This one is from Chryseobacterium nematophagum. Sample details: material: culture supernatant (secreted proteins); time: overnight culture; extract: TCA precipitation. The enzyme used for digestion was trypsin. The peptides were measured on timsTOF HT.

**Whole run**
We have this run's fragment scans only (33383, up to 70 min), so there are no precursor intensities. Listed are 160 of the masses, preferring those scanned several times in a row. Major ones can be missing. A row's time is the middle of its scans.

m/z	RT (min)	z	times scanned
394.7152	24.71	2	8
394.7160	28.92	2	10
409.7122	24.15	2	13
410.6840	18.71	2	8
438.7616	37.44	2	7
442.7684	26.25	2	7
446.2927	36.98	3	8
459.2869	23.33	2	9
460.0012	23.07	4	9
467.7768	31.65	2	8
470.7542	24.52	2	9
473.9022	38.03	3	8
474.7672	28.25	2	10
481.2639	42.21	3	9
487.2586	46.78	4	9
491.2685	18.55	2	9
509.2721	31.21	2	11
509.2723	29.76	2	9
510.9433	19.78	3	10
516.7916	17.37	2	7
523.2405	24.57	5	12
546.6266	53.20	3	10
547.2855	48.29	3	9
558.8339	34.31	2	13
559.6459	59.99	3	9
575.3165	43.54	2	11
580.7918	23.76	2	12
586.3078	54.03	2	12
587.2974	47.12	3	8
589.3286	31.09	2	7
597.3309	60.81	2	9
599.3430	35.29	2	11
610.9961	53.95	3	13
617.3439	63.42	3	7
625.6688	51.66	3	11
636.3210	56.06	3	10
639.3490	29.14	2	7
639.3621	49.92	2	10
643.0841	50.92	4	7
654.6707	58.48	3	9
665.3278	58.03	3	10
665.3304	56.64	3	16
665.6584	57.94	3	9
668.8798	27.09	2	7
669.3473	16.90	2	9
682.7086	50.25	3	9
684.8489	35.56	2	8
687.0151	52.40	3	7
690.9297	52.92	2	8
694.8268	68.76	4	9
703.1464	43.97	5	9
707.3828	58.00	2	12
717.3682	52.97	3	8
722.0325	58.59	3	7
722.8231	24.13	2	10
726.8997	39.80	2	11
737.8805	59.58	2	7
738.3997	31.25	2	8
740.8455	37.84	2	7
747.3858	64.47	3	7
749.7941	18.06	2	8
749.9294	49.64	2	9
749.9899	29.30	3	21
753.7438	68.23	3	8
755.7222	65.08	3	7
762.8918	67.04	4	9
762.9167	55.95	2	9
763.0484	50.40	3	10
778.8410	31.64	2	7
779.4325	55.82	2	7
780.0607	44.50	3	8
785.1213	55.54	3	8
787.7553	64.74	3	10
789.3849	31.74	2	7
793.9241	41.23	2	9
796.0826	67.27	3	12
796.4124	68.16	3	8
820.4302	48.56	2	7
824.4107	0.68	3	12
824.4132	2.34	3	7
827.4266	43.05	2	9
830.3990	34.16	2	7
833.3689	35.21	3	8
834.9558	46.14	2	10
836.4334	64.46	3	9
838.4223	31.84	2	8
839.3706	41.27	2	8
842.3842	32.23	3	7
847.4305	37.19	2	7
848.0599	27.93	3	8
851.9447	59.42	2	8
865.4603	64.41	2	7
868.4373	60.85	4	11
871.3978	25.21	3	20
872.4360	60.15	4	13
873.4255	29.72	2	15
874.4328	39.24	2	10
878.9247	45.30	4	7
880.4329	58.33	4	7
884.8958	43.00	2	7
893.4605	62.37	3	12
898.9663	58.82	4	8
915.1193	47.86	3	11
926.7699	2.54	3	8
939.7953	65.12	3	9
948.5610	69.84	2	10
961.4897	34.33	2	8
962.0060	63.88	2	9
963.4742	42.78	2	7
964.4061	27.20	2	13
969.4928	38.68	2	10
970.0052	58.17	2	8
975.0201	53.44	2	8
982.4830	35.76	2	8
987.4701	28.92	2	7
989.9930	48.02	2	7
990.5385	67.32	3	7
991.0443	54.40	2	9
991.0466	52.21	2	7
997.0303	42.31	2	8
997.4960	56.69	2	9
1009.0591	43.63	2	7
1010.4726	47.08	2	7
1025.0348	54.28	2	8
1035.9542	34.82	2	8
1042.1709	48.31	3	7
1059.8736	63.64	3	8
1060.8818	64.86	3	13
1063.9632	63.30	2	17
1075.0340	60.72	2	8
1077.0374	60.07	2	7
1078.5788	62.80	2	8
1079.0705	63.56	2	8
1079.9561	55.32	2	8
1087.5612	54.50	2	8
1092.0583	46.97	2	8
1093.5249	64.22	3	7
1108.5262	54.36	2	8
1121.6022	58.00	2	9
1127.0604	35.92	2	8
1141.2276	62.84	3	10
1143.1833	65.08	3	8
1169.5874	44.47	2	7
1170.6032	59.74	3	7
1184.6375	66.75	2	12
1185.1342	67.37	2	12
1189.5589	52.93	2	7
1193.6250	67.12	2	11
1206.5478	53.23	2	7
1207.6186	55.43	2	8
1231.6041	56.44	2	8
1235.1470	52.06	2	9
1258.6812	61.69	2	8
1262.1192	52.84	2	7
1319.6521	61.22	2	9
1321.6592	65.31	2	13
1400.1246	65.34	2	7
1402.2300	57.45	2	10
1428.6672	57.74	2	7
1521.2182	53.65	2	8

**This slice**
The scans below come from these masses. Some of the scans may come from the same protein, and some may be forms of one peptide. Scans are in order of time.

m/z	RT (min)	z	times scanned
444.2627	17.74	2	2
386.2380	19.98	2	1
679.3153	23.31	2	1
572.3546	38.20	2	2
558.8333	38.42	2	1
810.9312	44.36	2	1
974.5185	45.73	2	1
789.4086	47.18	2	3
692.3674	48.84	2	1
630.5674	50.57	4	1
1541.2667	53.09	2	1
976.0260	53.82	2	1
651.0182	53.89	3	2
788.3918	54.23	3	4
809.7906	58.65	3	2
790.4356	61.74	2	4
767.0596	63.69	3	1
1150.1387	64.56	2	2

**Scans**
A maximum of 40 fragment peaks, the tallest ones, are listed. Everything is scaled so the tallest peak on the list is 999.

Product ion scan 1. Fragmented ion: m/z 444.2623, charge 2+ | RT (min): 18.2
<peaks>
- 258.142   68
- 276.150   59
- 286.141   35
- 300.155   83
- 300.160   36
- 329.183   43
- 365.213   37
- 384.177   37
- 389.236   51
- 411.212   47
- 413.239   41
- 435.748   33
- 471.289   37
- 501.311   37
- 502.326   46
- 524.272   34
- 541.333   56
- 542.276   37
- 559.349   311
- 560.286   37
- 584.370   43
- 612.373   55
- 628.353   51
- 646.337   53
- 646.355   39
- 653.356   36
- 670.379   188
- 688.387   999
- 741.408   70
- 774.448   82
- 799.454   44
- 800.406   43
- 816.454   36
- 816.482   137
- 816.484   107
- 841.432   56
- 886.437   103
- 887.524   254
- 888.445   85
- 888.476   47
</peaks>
Best candidate: AKEGLIEK
P(correct): 0.99
Alternatives: -
Identified fragments:
258.142: y2-H2O
276.150: y2
300.155: internal EGL
329.183: b3
389.236: y3
413.239: internal EGLI
435.748: precursor-NH3++
502.326: y4
541.333: y5-H2O
559.349: y5
612.373: b6
670.379: y6-H2O
688.387: y6
741.408: b7
799.454: y7-NH3
816.482: y7
887.524: precursor

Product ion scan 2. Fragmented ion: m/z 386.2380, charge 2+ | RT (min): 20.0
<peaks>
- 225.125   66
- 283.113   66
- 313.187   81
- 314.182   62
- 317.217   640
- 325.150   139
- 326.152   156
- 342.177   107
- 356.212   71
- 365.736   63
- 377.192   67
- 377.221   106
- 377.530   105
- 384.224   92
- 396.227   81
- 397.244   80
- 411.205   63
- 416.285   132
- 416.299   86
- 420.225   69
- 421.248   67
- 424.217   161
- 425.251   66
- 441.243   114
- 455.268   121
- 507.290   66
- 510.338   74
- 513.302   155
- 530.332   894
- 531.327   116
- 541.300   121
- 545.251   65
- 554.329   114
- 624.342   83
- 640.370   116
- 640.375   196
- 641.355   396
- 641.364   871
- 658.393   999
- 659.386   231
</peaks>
Best candidate: LQNVVAK
P(correct): 0.90
Alternatives: -
Identified fragments:
225.125: b2-NH3
313.187: internal NVV
317.217: y3
342.177: internal QNV
384.224: internal NVVA
416.285: y4
455.268: b4
513.302: y5-NH3
530.332: y5
554.329: b5
641.364: y6-NH3
658.393: y6

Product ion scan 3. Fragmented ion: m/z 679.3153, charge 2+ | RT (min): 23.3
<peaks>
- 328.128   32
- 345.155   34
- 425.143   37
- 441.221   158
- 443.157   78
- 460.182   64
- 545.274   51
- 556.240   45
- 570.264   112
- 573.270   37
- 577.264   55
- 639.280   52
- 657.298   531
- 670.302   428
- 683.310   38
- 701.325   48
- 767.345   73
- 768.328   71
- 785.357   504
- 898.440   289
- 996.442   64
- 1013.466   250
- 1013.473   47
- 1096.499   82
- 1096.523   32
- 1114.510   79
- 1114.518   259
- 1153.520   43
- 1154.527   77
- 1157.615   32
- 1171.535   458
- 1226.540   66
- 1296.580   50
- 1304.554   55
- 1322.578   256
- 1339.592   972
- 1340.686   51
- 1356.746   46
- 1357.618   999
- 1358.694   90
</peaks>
Best candidate: WGTDLQSEHER
P(correct): 0.99
Alternatives: -
Identified fragments:
345.155: b3
441.221: y3
460.182: b4
545.274: a5
570.264: y4
573.270: b5
577.264: y10-H2O++
639.280: y5-H2O
657.298: y5
670.302: precursor-H2O++
683.310: b6-H2O
701.325: b6
767.345: y6-H2O
768.328: y6-NH3
785.357: y6
898.440: y7
996.442: y8-NH3
1013.466: y8
1096.499: y9-H2O
1114.510: y9
1153.520: y10-H2O
1154.527: y10-NH3
1171.535: y10
1357.618: precursor

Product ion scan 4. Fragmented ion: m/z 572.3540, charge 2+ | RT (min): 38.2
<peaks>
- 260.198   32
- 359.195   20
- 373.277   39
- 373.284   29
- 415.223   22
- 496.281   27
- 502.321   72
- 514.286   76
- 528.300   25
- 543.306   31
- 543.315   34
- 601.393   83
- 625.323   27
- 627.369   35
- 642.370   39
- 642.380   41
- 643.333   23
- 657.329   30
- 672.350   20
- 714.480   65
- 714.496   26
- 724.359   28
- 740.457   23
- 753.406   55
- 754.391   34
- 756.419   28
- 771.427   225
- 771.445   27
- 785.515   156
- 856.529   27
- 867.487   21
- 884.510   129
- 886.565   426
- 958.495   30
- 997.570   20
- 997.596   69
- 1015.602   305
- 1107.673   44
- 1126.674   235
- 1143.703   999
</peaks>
Best candidate: KVDSLLDLIK
P(correct): 0.99
Alternatives: -
Identified fragments:
260.198: y2
373.284: y3
415.223: internal VDSL
543.315: b5
601.393: y5
714.480: y6
771.427: b7
867.487: b8-NH3
884.510: b8
997.596: b9
1015.602: y9
1143.703: precursor

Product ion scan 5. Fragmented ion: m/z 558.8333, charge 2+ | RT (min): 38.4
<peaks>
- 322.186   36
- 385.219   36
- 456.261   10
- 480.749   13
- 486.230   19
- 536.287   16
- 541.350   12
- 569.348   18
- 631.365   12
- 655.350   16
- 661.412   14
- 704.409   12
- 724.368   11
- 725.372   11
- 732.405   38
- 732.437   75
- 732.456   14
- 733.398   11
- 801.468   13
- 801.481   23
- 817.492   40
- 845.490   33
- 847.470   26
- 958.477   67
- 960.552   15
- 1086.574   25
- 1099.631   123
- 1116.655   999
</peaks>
Best candidate: NVGKGLLYPR
P(correct): 0.90
Alternatives: -
Identified fragments:
456.261: b5
569.348: b6
661.412: y5
817.492: a8
845.490: b8
1116.655: precursor

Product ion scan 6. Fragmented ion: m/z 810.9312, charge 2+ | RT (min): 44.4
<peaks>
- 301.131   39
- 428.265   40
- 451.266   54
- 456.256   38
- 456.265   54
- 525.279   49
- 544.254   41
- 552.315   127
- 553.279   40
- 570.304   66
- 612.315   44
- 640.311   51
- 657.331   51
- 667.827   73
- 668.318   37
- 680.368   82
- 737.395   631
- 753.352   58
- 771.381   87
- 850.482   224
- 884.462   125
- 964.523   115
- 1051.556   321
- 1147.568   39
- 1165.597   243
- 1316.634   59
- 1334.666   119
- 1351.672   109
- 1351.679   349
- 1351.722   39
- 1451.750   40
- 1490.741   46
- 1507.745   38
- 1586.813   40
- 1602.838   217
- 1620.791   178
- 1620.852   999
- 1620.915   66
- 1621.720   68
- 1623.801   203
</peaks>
Best candidate: IGVWNSNIGQTIYR
P(correct): 0.99
Alternatives: -
Identified fragments:
301.131: internal WN
428.265: a4
451.266: y3
456.265: b4
552.315: y4
553.279: b5-NH3
570.304: b5
640.311: b6-NH3
657.331: b6
667.827: y11-NH3++
680.368: y5
737.395: y6
771.381: b7
850.482: y7
884.462: b8
964.523: y8
1051.556: y9
1165.597: y10
1334.666: y11-NH3
1351.672: y11
1490.741: y13-NH3
1620.852: precursor

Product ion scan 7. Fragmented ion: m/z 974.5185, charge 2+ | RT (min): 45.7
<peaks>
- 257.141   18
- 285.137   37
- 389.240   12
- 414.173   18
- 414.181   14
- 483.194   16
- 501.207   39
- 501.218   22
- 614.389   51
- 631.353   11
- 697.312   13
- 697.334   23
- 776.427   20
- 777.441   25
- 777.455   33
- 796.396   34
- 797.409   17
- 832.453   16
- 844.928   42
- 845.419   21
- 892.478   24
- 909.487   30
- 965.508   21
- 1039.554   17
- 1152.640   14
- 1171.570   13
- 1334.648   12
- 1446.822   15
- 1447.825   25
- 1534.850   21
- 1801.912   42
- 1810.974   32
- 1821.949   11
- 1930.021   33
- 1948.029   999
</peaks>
Best candidate: HFESPVVLFDYPKEIK
P(correct): 0.99
Alternatives: -
Identified fragments:
257.141: a2
285.137: b2
389.240: y3
414.181: b3
483.194: b4-H2O
501.207: b4
614.389: y5
697.334: b6
777.455: y6
796.396: b7
832.453: y14++
844.928: b14++
892.478: y7
909.487: b8
965.508: precursor-H2O++
1039.554: y8
1152.640: y9
1171.570: b10
1334.648: b11
1447.825: y12
1534.850: y13
1801.912: b15
1810.974: y15
1948.029: precursor

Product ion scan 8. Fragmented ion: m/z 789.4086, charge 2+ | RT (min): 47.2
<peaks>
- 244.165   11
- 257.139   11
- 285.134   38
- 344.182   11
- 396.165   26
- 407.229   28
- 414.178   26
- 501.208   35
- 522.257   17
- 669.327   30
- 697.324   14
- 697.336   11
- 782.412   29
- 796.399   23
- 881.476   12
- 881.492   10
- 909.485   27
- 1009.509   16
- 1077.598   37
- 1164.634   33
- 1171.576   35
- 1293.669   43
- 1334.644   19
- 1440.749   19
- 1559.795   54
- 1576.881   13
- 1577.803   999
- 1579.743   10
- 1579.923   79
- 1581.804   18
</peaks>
Compared with scan 7, this peptide measures about 370.22 Da lighter. Recurring here: that scan's b2, b3, b4, b6, b7, b8, b10 and b11. Shifted by that mass: scan 7's y5 to 244.165 (y2 here), y6 to 407.229 (y3 here), y7 to 522.257 (y4 here), y8 to 669.327 (y5 here), y9 to 782.412 (y6 here).
Best candidate: HFESPVVLFDYPK
P(correct): 0.99
Alternatives: -
Identified fragments:
244.165: y2
257.139: a2
285.134: b2
396.165: b3-H2O
407.229: y3
414.178: b3
501.208: b4
522.257: y4
669.327: y5
697.336: b6
782.412: y6
796.399: b7
881.476: y7
881.492: a8
909.485: b8
1077.598: y9
1164.634: y10
1171.576: b10
1293.669: y11
1334.644: b11
1440.749: y12
1577.803: precursor

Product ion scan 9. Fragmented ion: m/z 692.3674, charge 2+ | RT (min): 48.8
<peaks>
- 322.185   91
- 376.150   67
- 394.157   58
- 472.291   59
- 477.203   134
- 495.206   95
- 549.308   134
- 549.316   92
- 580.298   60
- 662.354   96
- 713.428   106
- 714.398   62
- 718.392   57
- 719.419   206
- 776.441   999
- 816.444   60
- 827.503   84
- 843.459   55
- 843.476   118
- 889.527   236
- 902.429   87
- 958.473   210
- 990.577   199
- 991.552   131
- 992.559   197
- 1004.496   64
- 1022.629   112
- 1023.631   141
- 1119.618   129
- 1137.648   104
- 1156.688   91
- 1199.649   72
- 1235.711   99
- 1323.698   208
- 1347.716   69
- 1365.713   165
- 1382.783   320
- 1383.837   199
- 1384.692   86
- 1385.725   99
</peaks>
Best candidate: YTETIGGIGGLFR
P(correct): 0.99
Alternatives: -
Identified fragments:
322.185: y2
376.150: b3-H2O
394.157: b3
477.203: b4-H2O
495.206: b4
549.316: y5
719.419: y7
776.441: y8
889.527: y9
990.577: y10
1119.618: y11

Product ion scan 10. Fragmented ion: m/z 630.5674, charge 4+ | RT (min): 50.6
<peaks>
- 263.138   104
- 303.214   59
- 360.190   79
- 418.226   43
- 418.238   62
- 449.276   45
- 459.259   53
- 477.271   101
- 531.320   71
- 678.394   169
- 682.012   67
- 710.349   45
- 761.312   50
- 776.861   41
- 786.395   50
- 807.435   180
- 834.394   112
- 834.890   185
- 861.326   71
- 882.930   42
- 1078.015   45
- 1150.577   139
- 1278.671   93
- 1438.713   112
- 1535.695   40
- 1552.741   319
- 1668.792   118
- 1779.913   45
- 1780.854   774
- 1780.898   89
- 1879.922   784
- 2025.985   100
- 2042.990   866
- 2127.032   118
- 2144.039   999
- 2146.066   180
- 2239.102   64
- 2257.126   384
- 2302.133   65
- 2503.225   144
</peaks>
Best candidate: YVITYVLDNC(+57.02)KDDLEFLDKR
P(correct): 0.99
Alternatives: -
Identified fragments:
263.138: b2
303.214: y2
418.238: y3
449.276: a4
459.259: b4-H2O
477.271: b4
531.320: y4
678.394: y5
807.435: y6
834.394: y13++
834.890: y13++ 13C
1150.577: y9
1278.671: y10
1438.713: y11
1535.695: y12-NH3
1552.741: y12
1780.854: y14
1879.922: y15
2025.985: y16-NH3
2042.990: y16
2127.032: y17-NH3
2144.039: y17
2239.102: y18-H2O
2257.126: y18

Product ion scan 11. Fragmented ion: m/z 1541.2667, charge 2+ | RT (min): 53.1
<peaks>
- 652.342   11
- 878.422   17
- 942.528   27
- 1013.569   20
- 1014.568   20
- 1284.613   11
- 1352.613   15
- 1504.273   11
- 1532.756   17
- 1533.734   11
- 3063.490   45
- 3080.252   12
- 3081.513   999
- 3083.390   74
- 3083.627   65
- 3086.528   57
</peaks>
Best candidate: ISNSILNTVAPNSSAFIDASSNPEYNLSR
P(correct): 0.60
Alternatives: -
Identified fragments:
652.342: y5
942.528: b9
1013.569: b10
1014.568: b10 13C
1352.613: y12
1532.756: precursor-NH3++
3081.513: precursor

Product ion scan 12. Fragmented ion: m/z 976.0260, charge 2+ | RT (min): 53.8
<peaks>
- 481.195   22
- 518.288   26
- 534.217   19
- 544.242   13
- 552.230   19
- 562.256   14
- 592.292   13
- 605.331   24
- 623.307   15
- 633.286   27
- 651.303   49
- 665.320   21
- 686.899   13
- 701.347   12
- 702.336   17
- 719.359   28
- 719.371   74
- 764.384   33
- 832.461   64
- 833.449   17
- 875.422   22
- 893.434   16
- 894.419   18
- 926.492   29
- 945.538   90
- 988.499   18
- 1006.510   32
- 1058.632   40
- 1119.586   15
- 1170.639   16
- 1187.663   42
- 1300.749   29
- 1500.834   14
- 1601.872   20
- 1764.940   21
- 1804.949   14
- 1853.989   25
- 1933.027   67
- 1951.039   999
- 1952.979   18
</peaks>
Best candidate: VSYTEAIEILLNSKENK
P(correct): 0.99
Alternatives: -
Identified fragments:
481.195: internal SYTE
518.288: y4
562.256: b5-H2O
605.331: y5
623.307: a6
633.286: b6-H2O
651.303: b6
701.347: y6-H2O
702.336: y6-NH3
719.371: y6
764.384: b7
832.461: y7
875.422: b8-H2O
893.434: b8
926.492: y16++
945.538: y8
988.499: b9-H2O
1006.510: b9
1058.632: y9
1119.586: b10
1170.639: y10-NH3
1187.663: y10
1300.749: y11
1500.834: y13
1601.872: y14
1764.940: y15
1804.949: b16
1951.039: precursor

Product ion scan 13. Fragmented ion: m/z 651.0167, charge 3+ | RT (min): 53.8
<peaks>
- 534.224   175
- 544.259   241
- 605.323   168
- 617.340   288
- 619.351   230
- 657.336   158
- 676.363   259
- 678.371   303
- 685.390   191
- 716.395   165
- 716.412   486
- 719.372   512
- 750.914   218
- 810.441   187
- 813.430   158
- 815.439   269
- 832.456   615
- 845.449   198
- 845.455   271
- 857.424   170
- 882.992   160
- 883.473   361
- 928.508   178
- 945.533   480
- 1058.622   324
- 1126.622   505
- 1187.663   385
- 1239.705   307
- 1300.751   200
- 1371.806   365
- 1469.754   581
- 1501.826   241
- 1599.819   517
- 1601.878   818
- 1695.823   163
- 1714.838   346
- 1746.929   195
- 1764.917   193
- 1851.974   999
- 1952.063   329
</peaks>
The same neutral mass as scan 12, in a different charge state and at about the same time. Recurring here: that scan's y6, y7, y8, y9, y10, y11, y14 and y15.
Best candidate: VSYTEAIEILLNSKENK
P(correct): 0.99
Alternatives: -
Identified fragments:
605.323: y5
719.372: y6
750.914: y13++
815.439: y7-NH3
832.456: y7
928.508: y8-NH3
945.533: y8
1058.622: y9
1187.663: y10
1300.751: y11
1371.806: y12
1601.878: y14
1746.929: y15-H2O
1764.917: y15
1851.974: y16

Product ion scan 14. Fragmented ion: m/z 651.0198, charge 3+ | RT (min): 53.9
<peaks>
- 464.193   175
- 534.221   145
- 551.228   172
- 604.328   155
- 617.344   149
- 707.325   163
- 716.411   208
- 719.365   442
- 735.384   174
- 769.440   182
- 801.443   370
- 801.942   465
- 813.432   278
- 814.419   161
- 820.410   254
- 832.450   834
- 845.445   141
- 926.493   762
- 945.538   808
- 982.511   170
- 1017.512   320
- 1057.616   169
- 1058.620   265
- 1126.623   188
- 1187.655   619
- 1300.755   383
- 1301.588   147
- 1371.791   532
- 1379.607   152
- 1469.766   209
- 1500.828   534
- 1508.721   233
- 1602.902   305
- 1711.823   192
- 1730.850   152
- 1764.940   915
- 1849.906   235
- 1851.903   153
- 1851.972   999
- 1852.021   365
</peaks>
The same neutral mass as scan 12, at another charge and at about the same time. The peaks in common include scan 12's y7, y8, y9, y10, y11, y13, y15 and y16++.
Best candidate: VSYTEAIEILLNSKENK
P(correct): 0.99
Alternatives: -
Identified fragments:
719.365: y6
801.443: y14++
801.942: y14++ 13C
832.450: y7
926.493: y16++
945.538: y8
1058.620: y9
1187.655: y10
1300.755: y11
1371.791: y12
1500.828: y13
1764.940: y15
1851.972: y16

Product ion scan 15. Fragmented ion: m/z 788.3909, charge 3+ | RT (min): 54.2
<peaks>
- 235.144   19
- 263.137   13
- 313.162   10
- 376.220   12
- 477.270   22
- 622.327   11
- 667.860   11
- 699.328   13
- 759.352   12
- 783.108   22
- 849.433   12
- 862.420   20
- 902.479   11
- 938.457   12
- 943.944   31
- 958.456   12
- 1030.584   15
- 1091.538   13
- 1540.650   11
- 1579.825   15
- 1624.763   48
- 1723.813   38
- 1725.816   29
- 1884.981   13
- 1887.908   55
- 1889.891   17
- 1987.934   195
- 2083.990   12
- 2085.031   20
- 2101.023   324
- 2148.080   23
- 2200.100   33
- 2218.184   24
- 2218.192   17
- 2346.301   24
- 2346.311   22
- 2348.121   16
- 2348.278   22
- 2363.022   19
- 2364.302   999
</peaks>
Compared with scan 10, the neutral mass is about 156.09 Da lighter. The peaks in common include scan 10's b2 and b4. Moved by the same mass: that scan's y14 to 1624.763 (y13 here), y15 to 1723.813 (y14 here), y17 to 1987.934 (y16 here), y18 to 2101.023 (y17 here).
Best candidate: YVITYVLDNC(+57.02)KDDLEFLDK
P(correct): 0.90
Alternatives: -
Identified fragments:
235.144: a2
263.137: b2
376.220: b3
477.270: b4
622.327: b5-H2O
862.420: y14++
943.944: y15++
1091.538: y18-H2O++
1624.763: y13
1723.813: y14
1987.934: y16
2083.990: b17-H2O
2101.023: y17
2200.100: y18

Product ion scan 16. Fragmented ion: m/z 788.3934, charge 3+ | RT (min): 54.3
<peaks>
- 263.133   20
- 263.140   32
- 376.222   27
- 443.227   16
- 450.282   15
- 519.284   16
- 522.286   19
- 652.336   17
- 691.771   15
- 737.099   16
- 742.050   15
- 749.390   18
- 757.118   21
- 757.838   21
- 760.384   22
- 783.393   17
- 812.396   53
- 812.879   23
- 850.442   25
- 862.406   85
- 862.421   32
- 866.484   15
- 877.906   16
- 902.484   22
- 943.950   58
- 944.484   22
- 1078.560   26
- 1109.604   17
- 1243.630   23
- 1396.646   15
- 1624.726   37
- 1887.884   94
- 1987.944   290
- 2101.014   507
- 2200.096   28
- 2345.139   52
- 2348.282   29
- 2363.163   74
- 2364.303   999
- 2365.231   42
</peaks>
The same precursor as scan 15 and at about the same time. Recurring here: scan 15's b2, b3, y14++, y15++, y16, y17 and y18.
Best candidate: YVITYVLDNC(+57.02)KDDLEFLDK
P(correct): 0.90
Alternatives: -
Identified fragments:
263.140: b2
376.222: b3
522.286: y4
812.879: y13++
862.421: y14++
943.950: y15++
1396.646: y11
1624.726: y13
1987.944: y16
2101.014: y17
2200.096: y18
2363.163: precursor

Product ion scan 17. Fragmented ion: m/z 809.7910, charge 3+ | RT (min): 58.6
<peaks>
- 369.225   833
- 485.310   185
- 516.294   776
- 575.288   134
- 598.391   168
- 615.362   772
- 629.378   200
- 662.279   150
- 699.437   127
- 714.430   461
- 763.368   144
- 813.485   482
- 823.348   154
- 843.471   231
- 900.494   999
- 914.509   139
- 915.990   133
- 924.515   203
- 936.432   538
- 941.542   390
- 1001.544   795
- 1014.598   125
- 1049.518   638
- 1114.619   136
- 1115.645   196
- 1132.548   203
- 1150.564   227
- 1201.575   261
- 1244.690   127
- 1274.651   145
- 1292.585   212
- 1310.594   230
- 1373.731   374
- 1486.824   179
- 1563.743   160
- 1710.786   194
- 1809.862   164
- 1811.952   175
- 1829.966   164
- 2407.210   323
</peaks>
Best candidate: KIIILGDNFTEELQNTILQPK
P(correct): 0.90
Alternatives: -
Identified fragments:
485.310: y4
598.391: y5
699.437: y6
813.485: y7
924.515: y8-NH3
941.542: y8
1014.598: b9
1115.645: b10
1244.690: b11
1373.731: b12
1486.824: b13
1811.952: b16-H2O
1829.966: b16

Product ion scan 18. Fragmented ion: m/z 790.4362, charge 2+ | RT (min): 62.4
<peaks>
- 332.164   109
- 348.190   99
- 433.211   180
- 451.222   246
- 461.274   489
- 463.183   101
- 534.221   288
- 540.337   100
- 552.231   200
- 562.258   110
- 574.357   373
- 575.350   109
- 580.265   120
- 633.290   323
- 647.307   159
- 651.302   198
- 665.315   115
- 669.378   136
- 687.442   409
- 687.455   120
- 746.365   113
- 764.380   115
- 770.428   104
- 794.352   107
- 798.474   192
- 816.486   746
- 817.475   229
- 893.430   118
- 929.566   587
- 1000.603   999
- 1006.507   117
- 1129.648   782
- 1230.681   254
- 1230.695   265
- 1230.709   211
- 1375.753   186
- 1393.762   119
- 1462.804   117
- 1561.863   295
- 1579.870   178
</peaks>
Compared with scan 13, the neutral mass is about 371.17 Da lighter. Shifted by that mass: that scan's y7 to 461.274 (y4 here), y8 to 574.357 (y5 here), y9 to 687.442 (y6 here), y10 to 816.486 (y7 here), y11 to 929.566 (y8 here).
Best candidate: VSYTEAIEILLNSK
P(correct): 0.99
Alternatives: -
Identified fragments:
332.164: b3-H2O
348.190: y3
433.211: b4-H2O
451.222: b4
461.274: y4
562.258: b5-H2O
574.357: y5
580.265: b5
633.290: b6-H2O
651.302: b6
687.442: y6
746.365: b7-H2O
764.380: b7
798.474: y7-H2O
816.486: y7
893.430: b8
929.566: y8
1000.603: y9
1006.507: b9
1129.648: y10
1230.695: y11
1375.753: y12-H2O
1393.762: y12
1579.870: precursor

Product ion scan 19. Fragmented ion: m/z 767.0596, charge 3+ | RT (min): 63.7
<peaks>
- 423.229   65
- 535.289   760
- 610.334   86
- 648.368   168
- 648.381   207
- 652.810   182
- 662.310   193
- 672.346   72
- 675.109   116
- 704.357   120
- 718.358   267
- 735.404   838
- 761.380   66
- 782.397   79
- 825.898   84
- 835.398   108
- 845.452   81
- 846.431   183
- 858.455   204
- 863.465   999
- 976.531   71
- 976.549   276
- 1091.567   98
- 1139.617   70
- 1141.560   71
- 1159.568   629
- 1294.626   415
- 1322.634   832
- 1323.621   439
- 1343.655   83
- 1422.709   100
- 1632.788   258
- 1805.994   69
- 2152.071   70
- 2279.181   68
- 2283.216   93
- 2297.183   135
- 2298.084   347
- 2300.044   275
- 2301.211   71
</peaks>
Best candidate: no peptide assigned
A peptide near this m/z would explain some peaks: TDASIKEIWDYIQSLPQYK, charge 3, m/z 766.72; its peaks: y4 535.289, y5 648.368, y6 735.404, b8 858.455, y7 863.465, y8 976.549, y9 1139.617, b10 1159.568, b11 1322.634, b18 2152.071

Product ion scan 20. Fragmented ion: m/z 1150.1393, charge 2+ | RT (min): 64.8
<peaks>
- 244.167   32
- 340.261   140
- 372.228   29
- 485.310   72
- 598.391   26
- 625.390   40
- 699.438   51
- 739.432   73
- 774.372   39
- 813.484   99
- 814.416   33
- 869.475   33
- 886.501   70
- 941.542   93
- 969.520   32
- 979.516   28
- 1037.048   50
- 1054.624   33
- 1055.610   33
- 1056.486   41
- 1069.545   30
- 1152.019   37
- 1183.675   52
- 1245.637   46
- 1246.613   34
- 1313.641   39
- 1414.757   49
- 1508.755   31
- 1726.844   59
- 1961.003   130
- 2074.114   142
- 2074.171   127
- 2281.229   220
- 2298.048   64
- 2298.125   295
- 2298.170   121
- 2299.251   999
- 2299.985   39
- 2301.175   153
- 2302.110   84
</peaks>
Relative to scan 17, this peptide measures about 128.09 Da lighter. Recurring here: that scan's y4, y5, y6, y7 and y8. Moved by the same mass: scan 17's b9 to 886.501 (b8 here), b12 to 1245.637 (b11 here).
Best candidate: IIILGDNFTEELQNTILQPK
P(correct): 0.99
Alternatives: -
Identified fragments:
244.167: y2
340.261: b3
372.228: y3
485.310: y4
598.391: y5
625.390: b6
699.438: y6
739.432: b7
813.484: y7
869.475: b8-NH3
886.501: b8
941.542: y8
1037.048: y18++
1054.624: y9
1183.675: y10
1245.637: b11
2299.251: precursor

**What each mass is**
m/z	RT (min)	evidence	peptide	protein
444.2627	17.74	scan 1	AKEGLIEK	asnS
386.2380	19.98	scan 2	LQNVVAK	asnS
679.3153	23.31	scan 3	WGTDLQSEHER	asnS
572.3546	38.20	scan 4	KVDSLLDLIK	AraC family transcriptional regulator (A0A3M7TKU8)
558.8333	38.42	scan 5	NVGKGLLYPR	Fibrobacter succinogenes major paralogous domain-containing protein (A0A3M7L8I5)
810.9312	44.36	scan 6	IGVWNSNIGQTIYR	Fibrobacter succinogenes major paralogous domain-containing protein (A0A3M7L8I5)
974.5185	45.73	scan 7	HFESPVVLFDYPKEIK	asnS
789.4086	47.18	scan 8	HFESPVVLFDYPK	asnS
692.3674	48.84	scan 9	YTETIGGIGGLFR	Fibrobacter succinogenes major paralogous domain-containing protein (A0A3M7L8I5)
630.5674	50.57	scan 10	YVITYVLDNC(+57.02)KDDLEFLDKR	asnS
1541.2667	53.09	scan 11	ISNSILNTVAPNSSAFIDASSNPEYNLSR (uncertain)	Fibrobacter succinogenes major paralogous domain-containing protein (A0A3M7L8I5), if the peptide is right
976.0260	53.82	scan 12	VSYTEAIEILLNSKENK	asnS
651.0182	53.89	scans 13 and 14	VSYTEAIEILLNSKENK	asnS
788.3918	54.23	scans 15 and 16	YVITYVLDNC(+57.02)KDDLEFLDK	asnS
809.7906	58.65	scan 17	KIIILGDNFTEELQNTILQPK	asnS
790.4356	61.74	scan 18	VSYTEAIEILLNSK	asnS
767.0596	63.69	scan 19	unknown	-
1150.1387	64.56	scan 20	IIILGDNFTEELQNTILQPK	asnS

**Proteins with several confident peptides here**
- Scans 1, 2, 3, 7, 8, 10, 12, 13, 14, 15, 16, 17, 18 and 20: 11 peptides of Asparagine--tRNA ligase (asnS, A0A3M7TF71). These scans cover residues 92-112, 270-289, 303-317, 322-338, 349-359 and 365-380 of its 482 residues.
- Scans 5, 6 and 9: 3 peptides of Fibrobacter succinogenes major paralogous domain-containing protein (D1632_15985, A0A3M7L8I5). These scans cover residues 59-68, 472-485 and 547-559 of its 570 residues. Scan 11 may belong here too.